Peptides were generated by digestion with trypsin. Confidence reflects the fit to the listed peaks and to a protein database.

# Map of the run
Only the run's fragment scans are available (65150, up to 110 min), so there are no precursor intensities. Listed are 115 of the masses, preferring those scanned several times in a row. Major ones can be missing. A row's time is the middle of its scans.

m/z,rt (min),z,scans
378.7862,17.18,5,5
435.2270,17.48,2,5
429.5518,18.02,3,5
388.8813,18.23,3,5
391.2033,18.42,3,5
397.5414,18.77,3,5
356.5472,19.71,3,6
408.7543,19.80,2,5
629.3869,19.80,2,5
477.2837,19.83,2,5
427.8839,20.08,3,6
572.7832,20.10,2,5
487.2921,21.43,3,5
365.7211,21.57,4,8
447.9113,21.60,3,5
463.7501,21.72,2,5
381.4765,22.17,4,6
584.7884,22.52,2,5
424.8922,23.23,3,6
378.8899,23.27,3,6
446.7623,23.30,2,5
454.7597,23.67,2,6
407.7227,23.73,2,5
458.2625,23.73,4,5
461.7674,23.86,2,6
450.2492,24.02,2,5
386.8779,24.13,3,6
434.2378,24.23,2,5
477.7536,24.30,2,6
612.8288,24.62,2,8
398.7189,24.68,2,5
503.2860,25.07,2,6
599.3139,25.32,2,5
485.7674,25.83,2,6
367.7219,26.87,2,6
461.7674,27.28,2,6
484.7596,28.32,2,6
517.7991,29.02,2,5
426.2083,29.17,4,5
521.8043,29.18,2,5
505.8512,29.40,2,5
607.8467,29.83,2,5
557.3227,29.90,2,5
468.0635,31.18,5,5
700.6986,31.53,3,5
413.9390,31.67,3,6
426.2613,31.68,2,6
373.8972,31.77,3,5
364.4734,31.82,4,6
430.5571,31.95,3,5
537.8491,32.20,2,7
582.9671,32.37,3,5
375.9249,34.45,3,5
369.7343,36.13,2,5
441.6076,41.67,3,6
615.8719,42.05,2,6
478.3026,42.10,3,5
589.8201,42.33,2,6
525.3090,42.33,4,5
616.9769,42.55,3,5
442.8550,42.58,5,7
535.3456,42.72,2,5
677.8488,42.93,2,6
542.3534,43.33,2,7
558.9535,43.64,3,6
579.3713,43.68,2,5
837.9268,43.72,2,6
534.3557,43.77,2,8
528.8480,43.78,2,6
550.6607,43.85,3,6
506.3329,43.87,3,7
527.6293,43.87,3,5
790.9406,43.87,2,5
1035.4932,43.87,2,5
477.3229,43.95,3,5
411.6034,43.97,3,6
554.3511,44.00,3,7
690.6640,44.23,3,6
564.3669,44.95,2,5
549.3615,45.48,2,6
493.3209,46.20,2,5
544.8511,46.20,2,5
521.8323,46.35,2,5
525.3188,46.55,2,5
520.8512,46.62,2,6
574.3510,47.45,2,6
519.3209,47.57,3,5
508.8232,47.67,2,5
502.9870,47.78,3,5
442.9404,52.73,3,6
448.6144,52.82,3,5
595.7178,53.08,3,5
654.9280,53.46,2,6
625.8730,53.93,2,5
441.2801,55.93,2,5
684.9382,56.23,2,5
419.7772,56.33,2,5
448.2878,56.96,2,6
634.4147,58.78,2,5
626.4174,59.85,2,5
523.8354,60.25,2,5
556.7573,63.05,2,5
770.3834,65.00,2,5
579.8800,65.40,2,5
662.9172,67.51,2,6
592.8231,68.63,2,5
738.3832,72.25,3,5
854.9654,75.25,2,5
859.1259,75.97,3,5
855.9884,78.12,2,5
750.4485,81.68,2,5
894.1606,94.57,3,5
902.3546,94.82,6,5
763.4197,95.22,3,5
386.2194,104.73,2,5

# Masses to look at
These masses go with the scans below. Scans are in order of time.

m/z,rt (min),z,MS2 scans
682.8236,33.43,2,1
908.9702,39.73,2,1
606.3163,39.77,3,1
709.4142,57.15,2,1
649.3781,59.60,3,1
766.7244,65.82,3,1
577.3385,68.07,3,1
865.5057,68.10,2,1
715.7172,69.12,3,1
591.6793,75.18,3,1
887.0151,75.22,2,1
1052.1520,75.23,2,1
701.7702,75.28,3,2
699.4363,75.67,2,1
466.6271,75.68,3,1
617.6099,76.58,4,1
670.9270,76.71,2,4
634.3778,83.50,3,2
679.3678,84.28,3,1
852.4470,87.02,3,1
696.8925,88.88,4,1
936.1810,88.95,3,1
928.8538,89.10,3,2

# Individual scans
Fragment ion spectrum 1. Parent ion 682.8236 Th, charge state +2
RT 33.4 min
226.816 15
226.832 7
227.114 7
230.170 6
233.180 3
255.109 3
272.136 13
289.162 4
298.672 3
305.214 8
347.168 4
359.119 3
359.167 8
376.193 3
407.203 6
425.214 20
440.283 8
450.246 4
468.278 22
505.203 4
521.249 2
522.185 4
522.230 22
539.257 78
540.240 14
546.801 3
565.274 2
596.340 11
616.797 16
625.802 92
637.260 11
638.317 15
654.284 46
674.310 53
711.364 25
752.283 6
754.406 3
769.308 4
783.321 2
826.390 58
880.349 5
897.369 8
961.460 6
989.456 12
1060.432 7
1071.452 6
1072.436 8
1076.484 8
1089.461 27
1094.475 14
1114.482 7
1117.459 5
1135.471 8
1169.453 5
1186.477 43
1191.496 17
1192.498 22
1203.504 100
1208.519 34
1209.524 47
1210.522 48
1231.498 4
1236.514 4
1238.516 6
Fragment ions: 272.136 [y2-NH3], 289.162 [y2], 305.214 [cleaved tag], 359.119 [int(QDD)], 359.167 [y3-NH3], 376.193 [y3], 407.203 [int(YSR)], 440.283 [a1], 468.278 [b1], 521.249 [y4-H2O], 522.185 [int(QDDY)], 522.230 [y4-NH3], 539.257 [y4], 596.340 [b2], 616.797 [b7^2+], 637.260 [y5-NH3], 654.284 [y5], 674.310 [precursor-NH3^2+], 711.364 [b3], 752.283 [y6-NH3], 769.308 [y6], 826.390 [b4], 880.349 [y7-NH3], 897.369 [y7], 961.460 [a5], 989.456 [b5], 1076.484 [b6]
Putative peptide: (+304.21)-YQDDYSRN
Certainty: 99%

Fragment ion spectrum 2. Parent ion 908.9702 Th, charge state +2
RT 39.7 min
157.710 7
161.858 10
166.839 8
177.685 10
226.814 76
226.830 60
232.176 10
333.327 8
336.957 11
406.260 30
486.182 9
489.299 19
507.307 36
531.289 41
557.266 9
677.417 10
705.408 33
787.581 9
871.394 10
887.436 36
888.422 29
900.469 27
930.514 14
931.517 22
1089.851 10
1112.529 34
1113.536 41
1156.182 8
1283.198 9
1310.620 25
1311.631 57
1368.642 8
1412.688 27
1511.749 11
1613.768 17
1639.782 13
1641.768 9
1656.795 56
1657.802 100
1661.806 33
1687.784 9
Fragment ions: 406.260 [b1], 486.182 [int(PGSDE)], 489.299 [b2-H2O], 507.307 [b2], 531.289 [y4], 705.408 [b4], 930.514 [b6], 1112.529 [y10], 1113.536 [y10 isotope], 1310.620 [y12], 1511.749 [b12-NH3]
Putative peptide: (+304.21)-TTPTPQPGSDEINR
Certainty: 90%

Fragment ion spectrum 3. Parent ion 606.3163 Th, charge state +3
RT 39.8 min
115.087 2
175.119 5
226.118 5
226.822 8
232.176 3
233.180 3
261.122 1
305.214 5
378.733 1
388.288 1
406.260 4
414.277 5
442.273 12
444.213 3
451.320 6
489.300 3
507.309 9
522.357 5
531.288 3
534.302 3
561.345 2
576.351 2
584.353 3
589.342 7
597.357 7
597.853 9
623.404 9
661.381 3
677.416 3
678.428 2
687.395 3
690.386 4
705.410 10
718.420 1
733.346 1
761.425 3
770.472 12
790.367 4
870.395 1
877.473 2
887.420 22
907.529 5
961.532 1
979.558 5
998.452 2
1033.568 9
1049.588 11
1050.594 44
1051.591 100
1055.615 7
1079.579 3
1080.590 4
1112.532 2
The same neutral mass as scan 2, at another charge and at about the same time. Recurring here: scan 2's b1, b2, b4, y4 and y10.
Fragment ions: 175.119 [y1], 305.214 [cleaved tag], 406.260 [b1], 444.213 [y8^2+], 489.300 [b2-H2O], 507.309 [b2], 531.288 [y4], 677.416 [a4], 687.395 [b4-H2O], 705.410 [b4], 733.346 [y6], 790.367 [y7], 870.395 [y8-NH3], 887.420 [y8], 998.452 [y9-NH3], 1112.532 [y10]
Putative peptide: (+304.21)-TTPTPQPGSDEINR
Certainty: 99%

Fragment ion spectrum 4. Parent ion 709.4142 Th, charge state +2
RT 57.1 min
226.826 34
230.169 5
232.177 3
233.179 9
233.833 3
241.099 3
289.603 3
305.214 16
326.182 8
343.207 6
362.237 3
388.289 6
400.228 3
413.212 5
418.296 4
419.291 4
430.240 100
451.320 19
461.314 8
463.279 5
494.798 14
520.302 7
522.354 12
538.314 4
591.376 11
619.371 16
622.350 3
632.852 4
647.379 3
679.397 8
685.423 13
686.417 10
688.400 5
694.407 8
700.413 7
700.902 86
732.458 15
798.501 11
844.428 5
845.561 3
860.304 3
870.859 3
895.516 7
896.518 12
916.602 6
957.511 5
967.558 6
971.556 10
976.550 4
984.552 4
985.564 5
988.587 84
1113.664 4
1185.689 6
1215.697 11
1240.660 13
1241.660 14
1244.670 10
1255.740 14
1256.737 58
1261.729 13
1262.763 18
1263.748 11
Fragment ions: 305.214 [cleaved tag], 326.182 [y3-NH3], 343.207 [y3], 413.212 [y4-NH3], 430.240 [y4], 461.314 [b1], 494.798 [b5^2+], 538.314 [b6^2+], 700.413 [precursor-H2O^2+], 700.902 [precursor-NH3^2+], 844.428 [y7], 957.511 [y8], 971.556 [b5-NH3], 988.587 [b5]
Putative peptide: (+304.21)-RLWIDSPAR
Certainty: 95%
Likely co-fragmented peptide: (+304.21)-GTGVLYAK(+304.21)/2 at m/z 708.94, with 451.320 [y1], 463.279 [b2], 520.302 [b3], 522.354 [y2], 619.371 [b4], 732.458 [b5], 798.501 [y4], 895.516 [b6]

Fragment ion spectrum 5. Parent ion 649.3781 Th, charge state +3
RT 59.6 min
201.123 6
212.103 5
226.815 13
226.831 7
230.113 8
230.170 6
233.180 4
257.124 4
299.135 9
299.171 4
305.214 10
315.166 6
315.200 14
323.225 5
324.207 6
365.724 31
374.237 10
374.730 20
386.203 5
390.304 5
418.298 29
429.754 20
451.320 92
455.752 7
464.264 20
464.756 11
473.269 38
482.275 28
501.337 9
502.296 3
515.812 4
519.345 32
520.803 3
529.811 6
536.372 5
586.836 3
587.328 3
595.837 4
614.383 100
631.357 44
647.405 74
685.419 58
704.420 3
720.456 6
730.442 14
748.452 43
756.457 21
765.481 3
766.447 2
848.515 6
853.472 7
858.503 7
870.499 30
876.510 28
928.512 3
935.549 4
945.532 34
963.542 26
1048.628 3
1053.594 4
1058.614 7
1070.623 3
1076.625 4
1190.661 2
Fragment ions: 201.123 [int(SL)], 212.103 [int(TQ-H2O)], 230.113 [int(TQ)], 257.124 [int(NAA)], 299.171 [int(LNA)], 305.214 [cleaved tag], 315.166 [int(SLN)], 386.203 [int(SLNA)], 390.304 [a1], 418.298 [b1], 451.320 [y1], 501.337 [b2-H2O], 519.345 [b2], 614.383 [y2], 647.405 [b3], 685.419 [y3], 720.456 [a4], 730.442 [b4-H2O], 748.452 [b4], 756.457 [y4], 848.515 [a5], 853.472 [y5-NH3], 858.503 [b5-H2O], 870.499 [y5], 876.510 [b5], 935.549 [a6], 945.532 [b6-H2O], 963.542 [b6], 1048.628 [a7], 1053.594 [y7-NH3], 1058.614 [b7-H2O], 1070.623 [y7], 1076.625 [b7], 1190.661 [b8]
Putative peptide: (+304.21)-LTQTQSLNAAYK(+304.21)
Certainty: 99%

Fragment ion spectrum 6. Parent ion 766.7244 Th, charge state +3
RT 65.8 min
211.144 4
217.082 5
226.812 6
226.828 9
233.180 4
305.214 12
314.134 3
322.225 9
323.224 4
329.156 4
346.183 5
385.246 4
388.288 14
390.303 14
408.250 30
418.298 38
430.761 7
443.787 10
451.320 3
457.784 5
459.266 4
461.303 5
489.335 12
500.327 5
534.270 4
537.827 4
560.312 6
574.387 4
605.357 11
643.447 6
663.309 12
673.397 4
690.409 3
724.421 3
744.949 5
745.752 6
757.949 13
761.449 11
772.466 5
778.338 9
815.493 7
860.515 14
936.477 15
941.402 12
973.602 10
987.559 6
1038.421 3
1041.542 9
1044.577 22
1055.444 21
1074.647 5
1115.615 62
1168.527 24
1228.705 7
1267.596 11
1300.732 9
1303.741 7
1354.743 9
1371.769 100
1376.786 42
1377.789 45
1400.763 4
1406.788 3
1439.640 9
Fragment ions: 217.082 [b2], 305.214 [cleaved tag], 314.134 [b3], 534.270 [y4], 663.309 [y5], 778.338 [y6], 936.477 [y13^2+], 941.402 [y7], 1038.421 [y8-NH3], 1041.542 [y15^2+], 1055.444 [y8], 1168.527 [y9], 1267.596 [y10], 1439.640 [y12]
Putative peptide: SEPIK(+304.21)GDVLNYDEVMER
Certainty: 99%

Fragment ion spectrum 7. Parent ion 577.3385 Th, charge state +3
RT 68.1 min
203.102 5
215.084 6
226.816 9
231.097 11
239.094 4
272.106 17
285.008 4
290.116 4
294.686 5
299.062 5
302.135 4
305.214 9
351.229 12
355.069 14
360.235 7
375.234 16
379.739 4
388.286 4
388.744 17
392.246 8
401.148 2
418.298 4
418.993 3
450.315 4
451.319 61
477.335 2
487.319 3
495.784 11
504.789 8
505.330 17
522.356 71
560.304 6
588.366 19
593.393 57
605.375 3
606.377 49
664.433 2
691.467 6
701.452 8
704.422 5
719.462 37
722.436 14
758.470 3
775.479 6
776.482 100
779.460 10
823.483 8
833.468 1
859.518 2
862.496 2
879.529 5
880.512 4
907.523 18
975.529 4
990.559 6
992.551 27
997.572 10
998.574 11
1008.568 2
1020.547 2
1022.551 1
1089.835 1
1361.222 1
Fragment ions: 203.102 [int(TE-CO)], 231.097 [int(TE)], 272.106 [int(GMT-H2O)], 290.116 [int(GMT)], 302.135 [int(TEA)], 305.214 [cleaved tag], 392.246 [b1], 451.319 [y1], 477.335 [a2], 487.319 [b2-H2O], 505.330 [b2], 522.356 [y2], 588.366 [b3-H2O], 593.393 [y3], 606.377 [b3], 691.467 [a4], 701.452 [b4-H2O], 704.422 [y4-H2O], 719.462 [b4], 722.436 [y4], 758.470 [b5-H2O], 776.482 [b5], 823.483 [y5], 879.529 [a6], 907.523 [b6], 990.559 [b7-H2O], 1008.568 [b7]
Putative peptide: (+304.21)-SLTLGMTEAAK(+304.21)
Certainty: 99%

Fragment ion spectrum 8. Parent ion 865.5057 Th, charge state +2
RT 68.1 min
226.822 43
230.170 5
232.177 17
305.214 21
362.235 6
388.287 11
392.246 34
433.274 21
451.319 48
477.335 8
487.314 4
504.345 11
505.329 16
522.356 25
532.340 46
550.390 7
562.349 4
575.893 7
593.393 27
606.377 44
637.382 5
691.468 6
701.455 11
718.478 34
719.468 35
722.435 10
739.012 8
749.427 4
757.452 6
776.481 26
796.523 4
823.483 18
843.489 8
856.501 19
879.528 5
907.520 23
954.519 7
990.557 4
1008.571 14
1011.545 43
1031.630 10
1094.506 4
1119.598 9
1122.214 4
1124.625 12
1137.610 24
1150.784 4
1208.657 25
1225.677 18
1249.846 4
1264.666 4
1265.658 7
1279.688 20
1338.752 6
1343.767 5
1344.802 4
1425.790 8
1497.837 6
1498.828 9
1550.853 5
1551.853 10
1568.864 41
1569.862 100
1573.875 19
Same neutral mass as scan 7, at another charge and at about the same time. The peaks in common include scan 7's b5, b6, b7, y1, y2, y3, y4 and y5.
Fragment ions: 305.214 [cleaved tag], 392.246 [b1], 451.319 [y1], 477.335 [a2], 487.314 [b2-H2O], 504.345 [y2-H2O], 505.329 [b2], 522.356 [y2], 593.393 [y3], 606.377 [b3], 701.455 [b4-H2O], 722.435 [y4], 776.481 [b5], 823.483 [y5], 856.501 [precursor-H2O^2+], 879.528 [a6], 907.520 [b6], 954.519 [y6], 990.557 [b7-H2O], 1008.571 [b7], 1011.545 [y7], 1119.598 [b8-H2O], 1124.625 [y8], 1137.610 [b8], 1208.657 [b9], 1225.677 [y9], 1279.688 [b10], 1338.752 [y10]
Putative peptide: (+304.21)-SLTLGMTEAAK(+304.21)
Certainty: 99%

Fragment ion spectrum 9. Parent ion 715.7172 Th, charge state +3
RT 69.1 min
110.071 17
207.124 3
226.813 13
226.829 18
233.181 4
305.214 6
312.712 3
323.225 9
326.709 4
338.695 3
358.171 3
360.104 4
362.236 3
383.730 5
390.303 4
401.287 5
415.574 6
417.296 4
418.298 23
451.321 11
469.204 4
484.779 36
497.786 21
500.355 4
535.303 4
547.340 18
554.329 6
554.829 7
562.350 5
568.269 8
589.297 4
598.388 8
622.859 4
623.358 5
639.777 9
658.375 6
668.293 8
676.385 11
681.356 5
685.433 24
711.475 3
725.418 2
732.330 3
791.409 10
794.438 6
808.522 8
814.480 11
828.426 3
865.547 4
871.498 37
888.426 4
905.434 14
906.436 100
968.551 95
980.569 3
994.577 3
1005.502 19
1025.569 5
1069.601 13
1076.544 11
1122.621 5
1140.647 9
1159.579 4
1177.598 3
Fragment ions: 305.214 [cleaved tag], 360.104 [int(EDD)], 390.303 [a1], 401.287 [y3], 418.298 [b1], 469.204 [int(PGEGQ)], 484.779 [y9^2+], 500.355 [y4], 535.303 [y10^2+], 547.340 [b2], 568.269 [int(PGEGQV)], 658.375 [b3-H2O], 676.385 [b3], 685.433 [y6], 791.409 [b4], 814.480 [y7], 871.498 [y8], 888.426 [b5-H2O], 906.436 [b5], 968.551 [y9], 1005.502 [b6], 1069.601 [y10], 1076.544 [b7], 1122.621 [y11-H2O], 1140.647 [y11], 1159.579 [b8-H2O], 1177.598 [b8]
Putative peptide: (+304.21)-LEEDDVATPGEGQVLLR
Certainty: 99%

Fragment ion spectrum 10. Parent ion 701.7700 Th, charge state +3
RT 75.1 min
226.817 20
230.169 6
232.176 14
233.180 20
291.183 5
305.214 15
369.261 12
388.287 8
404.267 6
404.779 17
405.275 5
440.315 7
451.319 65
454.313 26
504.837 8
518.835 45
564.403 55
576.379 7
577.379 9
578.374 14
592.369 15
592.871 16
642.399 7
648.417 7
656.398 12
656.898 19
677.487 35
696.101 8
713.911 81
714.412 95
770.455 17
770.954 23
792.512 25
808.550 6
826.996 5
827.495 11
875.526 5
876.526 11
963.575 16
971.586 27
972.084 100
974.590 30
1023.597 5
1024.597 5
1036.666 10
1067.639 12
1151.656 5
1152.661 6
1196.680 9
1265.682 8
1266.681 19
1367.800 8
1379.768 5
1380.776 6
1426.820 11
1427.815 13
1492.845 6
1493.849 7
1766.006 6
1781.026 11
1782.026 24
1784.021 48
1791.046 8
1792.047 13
Fragment ions: 305.214 [cleaved tag], 369.261 [b1^2+], 404.779 [b2^2+], 451.319 [y1], 454.313 [b3^2+], 518.835 [b4^2+], 564.403 [y2], 592.369 [b5^2+], 592.871 [b5^2+ isotope], 656.398 [b6^2+], 656.898 [b6^2+ isotope], 677.487 [y3], 713.911 [b7^2+], 714.412 [b7^2+ isotope], 770.455 [b8^2+], 770.954 [b8^2+ isotope], 792.512 [y4], 808.550 [b2], 826.996 [b9^2+], 1036.666 [b4], 1067.639 [y6], 1196.680 [y7], 1426.820 [b7], 1427.815 [b7 isotope]
Putative peptide: (+304.21)-K(+304.21)AVEFQDILK(+304.21)
Certainty: 99%

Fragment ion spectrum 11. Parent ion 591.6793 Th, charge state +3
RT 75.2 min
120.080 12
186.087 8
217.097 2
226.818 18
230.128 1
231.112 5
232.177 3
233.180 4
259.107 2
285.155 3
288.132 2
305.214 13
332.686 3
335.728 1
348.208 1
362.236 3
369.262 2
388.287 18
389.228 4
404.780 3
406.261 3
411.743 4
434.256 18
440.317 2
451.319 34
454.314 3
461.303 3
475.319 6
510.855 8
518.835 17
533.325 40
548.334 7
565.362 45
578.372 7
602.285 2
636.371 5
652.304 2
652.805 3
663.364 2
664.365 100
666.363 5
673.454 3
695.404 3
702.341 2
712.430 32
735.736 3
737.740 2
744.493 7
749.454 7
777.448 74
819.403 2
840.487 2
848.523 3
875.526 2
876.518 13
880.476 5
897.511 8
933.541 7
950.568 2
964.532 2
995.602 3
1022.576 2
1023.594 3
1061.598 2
Fragment ions: 120.080 [immonium F], 186.087 [int(GQ)], 285.155 [int(VGQ)], 305.214 [cleaved tag], 348.208 [y3-NH3^2+], 406.261 [a1], 434.256 [b1], 451.319 [y1], 533.325 [b2], 548.334 [y2-NH3], 565.362 [y2], 636.371 [a3], 664.365 [b3], 695.404 [y3-NH3], 712.430 [y3], 749.454 [a4], 777.448 [b4], 840.487 [y4], 848.523 [a5], 876.518 [b5], 880.476 [y5-NH3], 897.511 [y5], 933.541 [b6], 1061.598 [b7]
Putative peptide: (+304.21)-EVMLVGQFNK(+304.21)
Certainty: 99%

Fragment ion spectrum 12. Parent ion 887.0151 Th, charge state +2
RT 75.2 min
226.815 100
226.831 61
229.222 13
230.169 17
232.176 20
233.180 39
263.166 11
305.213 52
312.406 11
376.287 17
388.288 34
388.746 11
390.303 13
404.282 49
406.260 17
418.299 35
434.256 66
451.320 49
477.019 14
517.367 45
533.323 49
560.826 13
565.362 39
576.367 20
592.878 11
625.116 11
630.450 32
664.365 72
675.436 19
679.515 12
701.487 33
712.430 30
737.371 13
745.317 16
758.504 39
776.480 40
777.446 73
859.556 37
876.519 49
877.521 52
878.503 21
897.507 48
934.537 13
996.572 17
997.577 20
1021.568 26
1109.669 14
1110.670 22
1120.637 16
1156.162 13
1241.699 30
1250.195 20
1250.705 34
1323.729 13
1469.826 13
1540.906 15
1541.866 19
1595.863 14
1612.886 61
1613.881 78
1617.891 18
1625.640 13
Same neutral mass as scan 11, in a different charge state and at about the same time. The peaks in common include scan 11's b2, b3, b4, b5, y1, y2, y3 and y5.
Fragment ions: 305.213 [cleaved tag], 406.260 [a1], 434.256 [b1], 451.320 [y1], 533.323 [b2], 565.362 [y2], 664.365 [b3], 712.430 [y3], 777.446 [b4], 876.519 [b5], 877.521 [b5 isotope], 878.503 [precursor-NH3^2+], 897.507 [y5], 996.572 [y6], 997.577 [y6 isotope], 1109.669 [y7]
Putative peptide: (+304.21)-EVMLVGQFNK(+304.21)
Certainty: 99%
Likely co-fragmented peptide: (+304.21)-IGTVTMNVGEAVTAEK(+304.21)K(+304.21)/3 at m/z 887.52, with 576.367 [b3], 675.436 [b4], 776.480 [b5], 1021.568 [b7], 1120.637 [b8], 1540.906 [y9]

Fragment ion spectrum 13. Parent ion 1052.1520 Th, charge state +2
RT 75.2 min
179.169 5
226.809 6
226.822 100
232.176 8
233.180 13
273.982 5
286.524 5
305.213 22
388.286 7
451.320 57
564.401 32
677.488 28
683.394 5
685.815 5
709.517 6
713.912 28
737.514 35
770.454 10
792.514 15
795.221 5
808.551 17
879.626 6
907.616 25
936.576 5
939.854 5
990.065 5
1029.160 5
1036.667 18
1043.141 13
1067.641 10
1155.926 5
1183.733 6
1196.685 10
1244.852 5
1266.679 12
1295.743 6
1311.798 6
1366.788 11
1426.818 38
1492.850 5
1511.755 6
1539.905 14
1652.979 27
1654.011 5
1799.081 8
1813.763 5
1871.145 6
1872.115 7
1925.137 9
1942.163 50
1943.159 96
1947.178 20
Same neutral mass as scan 10, at another charge and at about the same time. The peaks in common include scan 10's b7^2+, b8^2+, y1, y2, y3, y4, y6 and y7.
Fragment ions: 305.213 [cleaved tag], 451.320 [y1], 564.401 [y2], 677.488 [y3], 709.517 [a1], 713.912 [b7^2+], 737.514 [b1], 770.454 [b8^2+], 792.514 [y4], 808.551 [b2], 879.626 [a3], 907.616 [b3], 1036.667 [b4], 1043.141 [precursor-H2O^2+], 1067.641 [y6], 1183.733 [b5], 1196.685 [y7], 1295.743 [y8], 1311.798 [b6], 1366.788 [y9], 1426.818 [b7], 1539.905 [b8], 1652.979 [b9]
Putative peptide: (+304.21)-K(+304.21)AVEFQDILK(+304.21)
Certainty: 99%

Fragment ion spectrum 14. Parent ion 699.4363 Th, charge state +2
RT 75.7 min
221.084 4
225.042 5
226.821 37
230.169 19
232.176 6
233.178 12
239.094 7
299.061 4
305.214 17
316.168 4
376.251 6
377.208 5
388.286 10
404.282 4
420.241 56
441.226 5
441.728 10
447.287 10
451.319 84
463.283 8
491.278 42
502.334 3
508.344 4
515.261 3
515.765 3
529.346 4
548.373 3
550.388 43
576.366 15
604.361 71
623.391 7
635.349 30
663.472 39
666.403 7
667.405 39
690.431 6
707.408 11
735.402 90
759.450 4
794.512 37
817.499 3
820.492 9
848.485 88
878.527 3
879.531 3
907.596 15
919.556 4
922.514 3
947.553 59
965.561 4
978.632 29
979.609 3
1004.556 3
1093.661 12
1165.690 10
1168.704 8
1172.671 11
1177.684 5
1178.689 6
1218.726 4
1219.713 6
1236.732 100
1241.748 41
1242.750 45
Fragment ions: 305.214 [cleaved tag], 316.168 [int(ALM)], 420.241 [b1], 451.319 [y1], 463.283 [a2], 491.278 [b2], 550.388 [y2], 576.366 [a3], 604.361 [b3], 663.472 [y3], 690.431 [precursor-H2O^2+], 707.408 [a4], 735.402 [b4], 794.512 [y4], 820.492 [a5], 848.485 [b5], 907.596 [y5], 919.556 [a6], 947.553 [b6], 978.632 [y6]
Putative peptide: (+304.21)-DALMLVK(+304.21)
Certainty: 99%

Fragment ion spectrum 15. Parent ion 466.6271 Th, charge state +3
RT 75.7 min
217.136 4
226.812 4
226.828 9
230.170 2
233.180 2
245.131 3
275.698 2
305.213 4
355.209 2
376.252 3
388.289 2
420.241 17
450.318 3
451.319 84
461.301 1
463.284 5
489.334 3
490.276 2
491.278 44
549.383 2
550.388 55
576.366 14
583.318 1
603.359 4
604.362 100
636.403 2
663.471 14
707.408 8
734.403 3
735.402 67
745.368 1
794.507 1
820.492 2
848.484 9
Same neutral mass as scan 14, in a different charge state and at about the same time. Shared peaks include scan 14's b2, b3, b4, b5, y1, y2, y3 and y4.
Fragment ions: 217.136 [int(LM-CO)], 245.131 [int(LM)], 275.698 [y2^2+], 305.213 [cleaved tag], 420.241 [b1], 451.319 [y1], 463.284 [a2], 491.278 [b2], 550.388 [y2], 576.366 [a3], 604.362 [b3], 663.471 [y3], 707.408 [a4], 735.402 [b4], 794.507 [y4], 820.492 [a5], 848.484 [b5]
Putative peptide: (+304.21)-DALMLVK(+304.21)
Certainty: 99%

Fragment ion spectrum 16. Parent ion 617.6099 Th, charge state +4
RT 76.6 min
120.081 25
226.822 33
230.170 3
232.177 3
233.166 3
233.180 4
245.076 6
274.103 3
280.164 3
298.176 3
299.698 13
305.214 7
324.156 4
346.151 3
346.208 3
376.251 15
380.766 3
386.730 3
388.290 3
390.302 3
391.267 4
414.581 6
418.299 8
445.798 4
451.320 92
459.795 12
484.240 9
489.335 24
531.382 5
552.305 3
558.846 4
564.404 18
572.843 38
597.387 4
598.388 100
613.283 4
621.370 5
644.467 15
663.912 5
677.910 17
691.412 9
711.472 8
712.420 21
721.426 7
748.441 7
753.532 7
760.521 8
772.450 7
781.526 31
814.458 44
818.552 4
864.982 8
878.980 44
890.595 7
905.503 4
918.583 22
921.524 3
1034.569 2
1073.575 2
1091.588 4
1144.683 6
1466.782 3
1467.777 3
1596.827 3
Fragment ions: 120.081 [immonium F], 245.076 [int(DE)], 274.103 [int(SAD)], 280.164 [int(PIS-H2O)], 298.176 [int(PIS)], 299.698 [y2^2+], 305.214 [cleaved tag], 324.156 [int(PEP)], 390.302 [a1], 391.267 [b4^2+], 414.581 [b8^3+], 418.299 [b1], 451.320 [y1], 459.795 [b5^2+], 484.240 [int(PISAD)], 531.382 [b2], 572.843 [b7^2+], 598.388 [y2], 613.283 [int(PISADE)], 621.370 [b8^2+], 644.467 [b3], 677.910 [b9^2+], 711.472 [y3], 712.420 [b10-H2O^2+], 721.426 [b10^2+], 753.532 [a4], 781.526 [b4], 814.458 [b12^2+], 878.980 [b13^2+], 890.595 [a5], 918.583 [b5], 1144.683 [b7]
Putative peptide: (+304.21)-ILLHHPEPISADEIFK(+304.21)
Certainty: 99%

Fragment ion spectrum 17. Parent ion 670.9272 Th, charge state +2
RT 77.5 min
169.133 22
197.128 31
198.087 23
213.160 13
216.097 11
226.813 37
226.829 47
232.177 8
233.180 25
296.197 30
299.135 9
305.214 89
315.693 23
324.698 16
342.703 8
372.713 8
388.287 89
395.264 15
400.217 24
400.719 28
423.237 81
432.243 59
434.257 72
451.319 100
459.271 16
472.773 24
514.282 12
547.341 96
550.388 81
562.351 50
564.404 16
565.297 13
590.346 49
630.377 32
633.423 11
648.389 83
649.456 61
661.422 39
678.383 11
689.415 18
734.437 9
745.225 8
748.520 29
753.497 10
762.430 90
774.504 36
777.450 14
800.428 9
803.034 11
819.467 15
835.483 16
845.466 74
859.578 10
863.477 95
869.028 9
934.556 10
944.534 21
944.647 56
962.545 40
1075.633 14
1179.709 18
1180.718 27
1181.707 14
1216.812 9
Fragment ions: -
Putative peptide: no reliable match

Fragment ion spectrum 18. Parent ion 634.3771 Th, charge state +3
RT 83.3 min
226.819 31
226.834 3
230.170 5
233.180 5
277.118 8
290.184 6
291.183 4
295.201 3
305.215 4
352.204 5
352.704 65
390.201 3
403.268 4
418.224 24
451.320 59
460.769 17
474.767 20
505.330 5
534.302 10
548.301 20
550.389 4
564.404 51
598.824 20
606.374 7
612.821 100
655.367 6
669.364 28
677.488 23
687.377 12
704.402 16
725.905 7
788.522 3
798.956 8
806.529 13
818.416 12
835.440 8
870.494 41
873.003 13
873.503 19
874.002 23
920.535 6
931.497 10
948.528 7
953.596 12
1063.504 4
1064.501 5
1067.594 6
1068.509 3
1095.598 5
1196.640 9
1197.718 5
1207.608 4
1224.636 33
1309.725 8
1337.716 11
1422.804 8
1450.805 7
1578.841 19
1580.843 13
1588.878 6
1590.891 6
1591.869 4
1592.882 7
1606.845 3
Fragment ions: 277.118 [int(FE)], 305.215 [cleaved tag], 352.704 [b3^2+], 390.201 [int(IFE)], 418.224 [b4^2+], 451.320 [y1], 474.767 [b5^2+], 548.301 [b6^2+], 564.404 [y2], 612.821 [b7^2+], 669.364 [b8^2+], 677.488 [y3], 687.377 [b3-NH3], 704.402 [b3], 725.905 [b9^2+], 788.522 [y4-H2O], 806.529 [y4], 818.416 [b4-NH3], 835.440 [b4], 920.535 [a5], 931.497 [b5-NH3], 948.528 [b5], 953.596 [y5], 1067.594 [a6], 1095.598 [b6], 1196.640 [a7], 1197.718 [y7], 1207.608 [b7-NH3], 1224.636 [b7], 1309.725 [a8], 1337.716 [b8], 1422.804 [y9-H2O], 1450.805 [b9]
Putative peptide: (+304.21)-RQDMIFEILK(+304.21)
Certainty: 99%

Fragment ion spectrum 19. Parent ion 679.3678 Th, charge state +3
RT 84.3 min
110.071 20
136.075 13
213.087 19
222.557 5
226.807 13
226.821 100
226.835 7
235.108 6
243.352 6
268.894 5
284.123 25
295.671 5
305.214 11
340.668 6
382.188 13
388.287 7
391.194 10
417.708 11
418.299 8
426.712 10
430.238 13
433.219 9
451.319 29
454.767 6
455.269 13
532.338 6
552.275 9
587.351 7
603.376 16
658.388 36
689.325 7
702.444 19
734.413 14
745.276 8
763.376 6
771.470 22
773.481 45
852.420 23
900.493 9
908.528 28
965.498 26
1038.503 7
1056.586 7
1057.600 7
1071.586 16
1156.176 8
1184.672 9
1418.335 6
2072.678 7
Fragment ions: 110.071 [immonium H], 136.075 [immonium Y], 305.214 [cleaved tag], 454.767 [y8^2+], 552.275 [b2], 587.351 [y5], 658.388 [y6], 763.376 [b4-H2O], 771.470 [y7], 852.420 [b5], 908.528 [y8], 965.498 [b6], 1071.586 [y9], 1184.672 [y10]
Putative peptide: (+304.21)-SC(+57.02)QTALYHIAEALVR
Certainty: 99%

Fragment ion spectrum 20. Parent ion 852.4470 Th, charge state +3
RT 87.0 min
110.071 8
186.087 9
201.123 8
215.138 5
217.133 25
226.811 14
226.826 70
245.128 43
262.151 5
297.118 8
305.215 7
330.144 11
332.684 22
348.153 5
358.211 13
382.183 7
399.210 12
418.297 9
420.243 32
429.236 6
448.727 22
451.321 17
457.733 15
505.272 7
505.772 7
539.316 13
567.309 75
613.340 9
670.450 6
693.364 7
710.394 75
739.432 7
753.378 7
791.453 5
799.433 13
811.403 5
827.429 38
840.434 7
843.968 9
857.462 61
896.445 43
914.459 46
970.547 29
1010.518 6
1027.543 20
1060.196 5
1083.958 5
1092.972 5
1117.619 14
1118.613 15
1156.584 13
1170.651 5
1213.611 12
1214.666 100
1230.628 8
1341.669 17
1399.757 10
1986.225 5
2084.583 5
Fragment ions: 110.071 [immonium H], 186.087 [int(GQ)], 201.123 [int(SL)], 215.138 [int(TI)], 245.128 [y2-NH3], 262.151 [y2], 305.215 [cleaved tag], 358.211 [int(PFI)], 382.183 [y3-NH3], 399.210 [y3], 420.243 [b1], 429.236 [y7^2+], 539.316 [a2], 567.309 [b2], 613.340 [y5], 693.364 [y6-NH3], 710.394 [y6], 799.433 [a4], 827.429 [b4], 840.434 [y7-NH3], 857.462 [y7], 896.445 [b5-H2O], 914.459 [b5], 970.547 [y8], 1027.543 [b6], 1117.619 [y9], 1118.613 [y9 isotope], 1156.584 [b7], 1213.611 [b8], 1214.666 [y10], 1341.669 [b9], 1399.757 [y12]
Putative peptide: (+304.21)-DFPYSLEGQPFIFPTIHSR
Certainty: 99%

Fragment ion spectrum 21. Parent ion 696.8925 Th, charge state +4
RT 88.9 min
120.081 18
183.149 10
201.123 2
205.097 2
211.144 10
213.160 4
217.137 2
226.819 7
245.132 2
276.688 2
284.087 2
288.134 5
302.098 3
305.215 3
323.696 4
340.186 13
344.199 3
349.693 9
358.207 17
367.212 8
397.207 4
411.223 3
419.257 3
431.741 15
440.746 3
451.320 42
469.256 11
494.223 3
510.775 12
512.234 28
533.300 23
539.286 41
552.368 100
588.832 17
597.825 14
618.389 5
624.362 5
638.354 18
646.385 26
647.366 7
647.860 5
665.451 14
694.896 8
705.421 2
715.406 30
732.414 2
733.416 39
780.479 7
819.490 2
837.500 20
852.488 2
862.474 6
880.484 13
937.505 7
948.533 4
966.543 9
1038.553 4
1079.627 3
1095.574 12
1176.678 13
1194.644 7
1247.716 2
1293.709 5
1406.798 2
Fragment ions: 120.081 [immonium F], 183.149 [int(PL-CO)], 201.123 [int(LS)], 205.097 [int(FG)], 211.144 [int(PL)], 213.160 [int(VI)], 217.137 [int(IM-CO)], 245.132 [int(IM)], 276.688 [y2^2+], 284.087 [int(EGD-H2O)], 302.098 [int(EGD)], 305.215 [cleaved tag], 340.186 [int(PLE)], 344.199 [int(VIM)], 397.207 [int(PLEG)], 411.223 [int(APLE)], 419.257 [b2], 451.320 [y1], 512.234 [int(PLEGD)], 533.300 [b3], 552.368 [y2], 618.389 [a4], 624.362 [y9^2+], 646.385 [b4], 665.451 [y3], 705.421 [a5], 715.406 [b5-H2O], 733.416 [b5], 780.479 [y4], 819.490 [y5-H2O], 837.500 [y5], 852.488 [a6], 862.474 [b6-H2O], 880.484 [b6], 937.505 [b7], 948.533 [y6-H2O], 966.543 [y6], 1038.553 [b8], 1079.627 [y7], 1095.574 [b9], 1176.678 [y8], 1194.644 [b10], 1247.716 [y9], 1293.709 [b11], 1406.798 [b12]
Putative peptide: (+304.21)-GGNLSFGTGVVIMAPLEGDITK(+304.21)
Certainty: 99%

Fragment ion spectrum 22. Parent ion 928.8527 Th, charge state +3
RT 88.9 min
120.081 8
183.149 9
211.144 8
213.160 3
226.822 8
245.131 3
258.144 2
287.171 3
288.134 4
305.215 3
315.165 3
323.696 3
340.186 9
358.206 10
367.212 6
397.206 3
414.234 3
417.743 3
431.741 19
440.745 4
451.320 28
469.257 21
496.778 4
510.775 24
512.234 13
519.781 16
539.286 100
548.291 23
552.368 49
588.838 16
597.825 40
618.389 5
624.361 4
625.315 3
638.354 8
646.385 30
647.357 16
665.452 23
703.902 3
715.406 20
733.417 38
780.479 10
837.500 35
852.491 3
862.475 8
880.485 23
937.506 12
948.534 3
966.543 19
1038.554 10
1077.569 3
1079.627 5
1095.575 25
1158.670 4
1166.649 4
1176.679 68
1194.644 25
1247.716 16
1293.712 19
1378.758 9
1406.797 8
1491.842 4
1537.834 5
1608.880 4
The same neutral mass as scan 21, in a different charge state and at about the same time. The peaks in common include scan 21's y3, y4, y5, y6, y7, y8, y9 and y9^2+.
Fragment ions: 120.081 [immonium F], 183.149 [int(PL-CO)], 211.144 [int(PL)], 213.160 [int(VI)], 245.131 [int(IM)], 258.144 [int(TGV)], 305.215 [cleaved tag], 315.165 [int(NLS)], 340.186 [int(PLE)], 397.206 [int(PLEG)], 451.320 [y1], 512.234 [int(PLEGD)], 552.368 [y2], 588.838 [y8^2+], 618.389 [a4], 624.361 [y9^2+], 625.315 [int(PLEGDI)], 646.385 [b4], 665.452 [y3], 715.406 [b5-H2O], 733.417 [b5], 780.479 [y4], 837.500 [y5], 852.491 [a6], 862.475 [b6-H2O], 880.485 [b6], 937.506 [b7], 948.534 [y6-H2O], 966.543 [y6], 1038.554 [b8], 1077.569 [b9-H2O], 1079.627 [y7], 1095.575 [b9], 1158.670 [y8-H2O], 1166.649 [a10], 1176.679 [y8], 1194.644 [b10], 1247.716 [y9], 1293.712 [b11], 1378.758 [y10], 1406.797 [b12], 1491.842 [y11], 1537.834 [b13], 1608.880 [b14]
Putative peptide: (+304.21)-GGNLSFGTGVVIMAPLEGDITK(+304.21)
Certainty: 99%

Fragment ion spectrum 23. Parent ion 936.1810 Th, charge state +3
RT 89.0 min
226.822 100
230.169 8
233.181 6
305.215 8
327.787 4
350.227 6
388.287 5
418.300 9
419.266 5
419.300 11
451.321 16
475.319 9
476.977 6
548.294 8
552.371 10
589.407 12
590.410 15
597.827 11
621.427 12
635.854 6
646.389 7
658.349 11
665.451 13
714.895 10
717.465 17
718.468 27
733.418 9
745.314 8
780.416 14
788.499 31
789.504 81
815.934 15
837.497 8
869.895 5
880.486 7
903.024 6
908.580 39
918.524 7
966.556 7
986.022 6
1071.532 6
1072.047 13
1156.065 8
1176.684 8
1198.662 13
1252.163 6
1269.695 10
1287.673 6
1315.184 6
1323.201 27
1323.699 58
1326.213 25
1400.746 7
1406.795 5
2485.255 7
Fragment ions: 305.215 [cleaved tag], 419.266 [b2], 451.321 [y1], 552.371 [y2], 646.389 [b4], 665.451 [y3], 733.418 [b5], 837.497 [y5], 880.486 [b6], 1198.662 [y8], 1269.695 [y9], 1400.746 [y10], 1406.795 [b12]
Putative peptide: (+304.21)-GGNLSFGTGVVIMAPLEGDITK(+304.21) with a sodium ion in place of a proton (+21.982 Da) (unlocalised)
Certainty: 40%

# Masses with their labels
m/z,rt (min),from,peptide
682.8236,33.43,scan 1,(+304.21)-YQDDYSRN
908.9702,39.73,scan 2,(+304.21)-TTPTPQPGSDEINR
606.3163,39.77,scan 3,(+304.21)-TTPTPQPGSDEINR
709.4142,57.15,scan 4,(+304.21)-RLWIDSPAR
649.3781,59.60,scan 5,(+304.21)-LTQTQSLNAAYK(+304.21)
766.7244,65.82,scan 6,SEPIK(+304.21)GDVLNYDEVMER
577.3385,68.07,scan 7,(+304.21)-SLTLGMTEAAK(+304.21)
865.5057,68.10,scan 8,(+304.21)-SLTLGMTEAAK(+304.21)
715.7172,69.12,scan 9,(+304.21)-LEEDDVATPGEGQVLLR
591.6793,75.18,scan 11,(+304.21)-EVMLVGQFNK(+304.21)
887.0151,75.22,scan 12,(+304.21)-EVMLVGQFNK(+304.21)
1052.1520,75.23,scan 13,(+304.21)-K(+304.21)AVEFQDILK(+304.21)
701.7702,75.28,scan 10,(+304.21)-K(+304.21)AVEFQDILK(+304.21)
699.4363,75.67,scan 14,(+304.21)-DALMLVK(+304.21)
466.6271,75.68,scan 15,(+304.21)-DALMLVK(+304.21)
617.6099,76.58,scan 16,(+304.21)-ILLHHPEPISADEIFK(+304.21)
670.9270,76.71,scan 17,unlabelled
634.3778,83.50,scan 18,(+304.21)-RQDMIFEILK(+304.21)
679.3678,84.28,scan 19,(+304.21)-SC(+57.02)QTALYHIAEALVR
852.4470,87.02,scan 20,(+304.21)-DFPYSLEGQPFIFPTIHSR
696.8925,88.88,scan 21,(+304.21)-GGNLSFGTGVVIMAPLEGDITK(+304.21)
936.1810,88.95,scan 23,(+304.21)-GGNLSFGTGVVIMAPLEGDITK(+304.21) with a sodium ion in place of a proton (+21.982 Da); the site is not settled (only a guess)
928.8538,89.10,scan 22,(+304.21)-GGNLSFGTGVVIMAPLEGDITK(+304.21)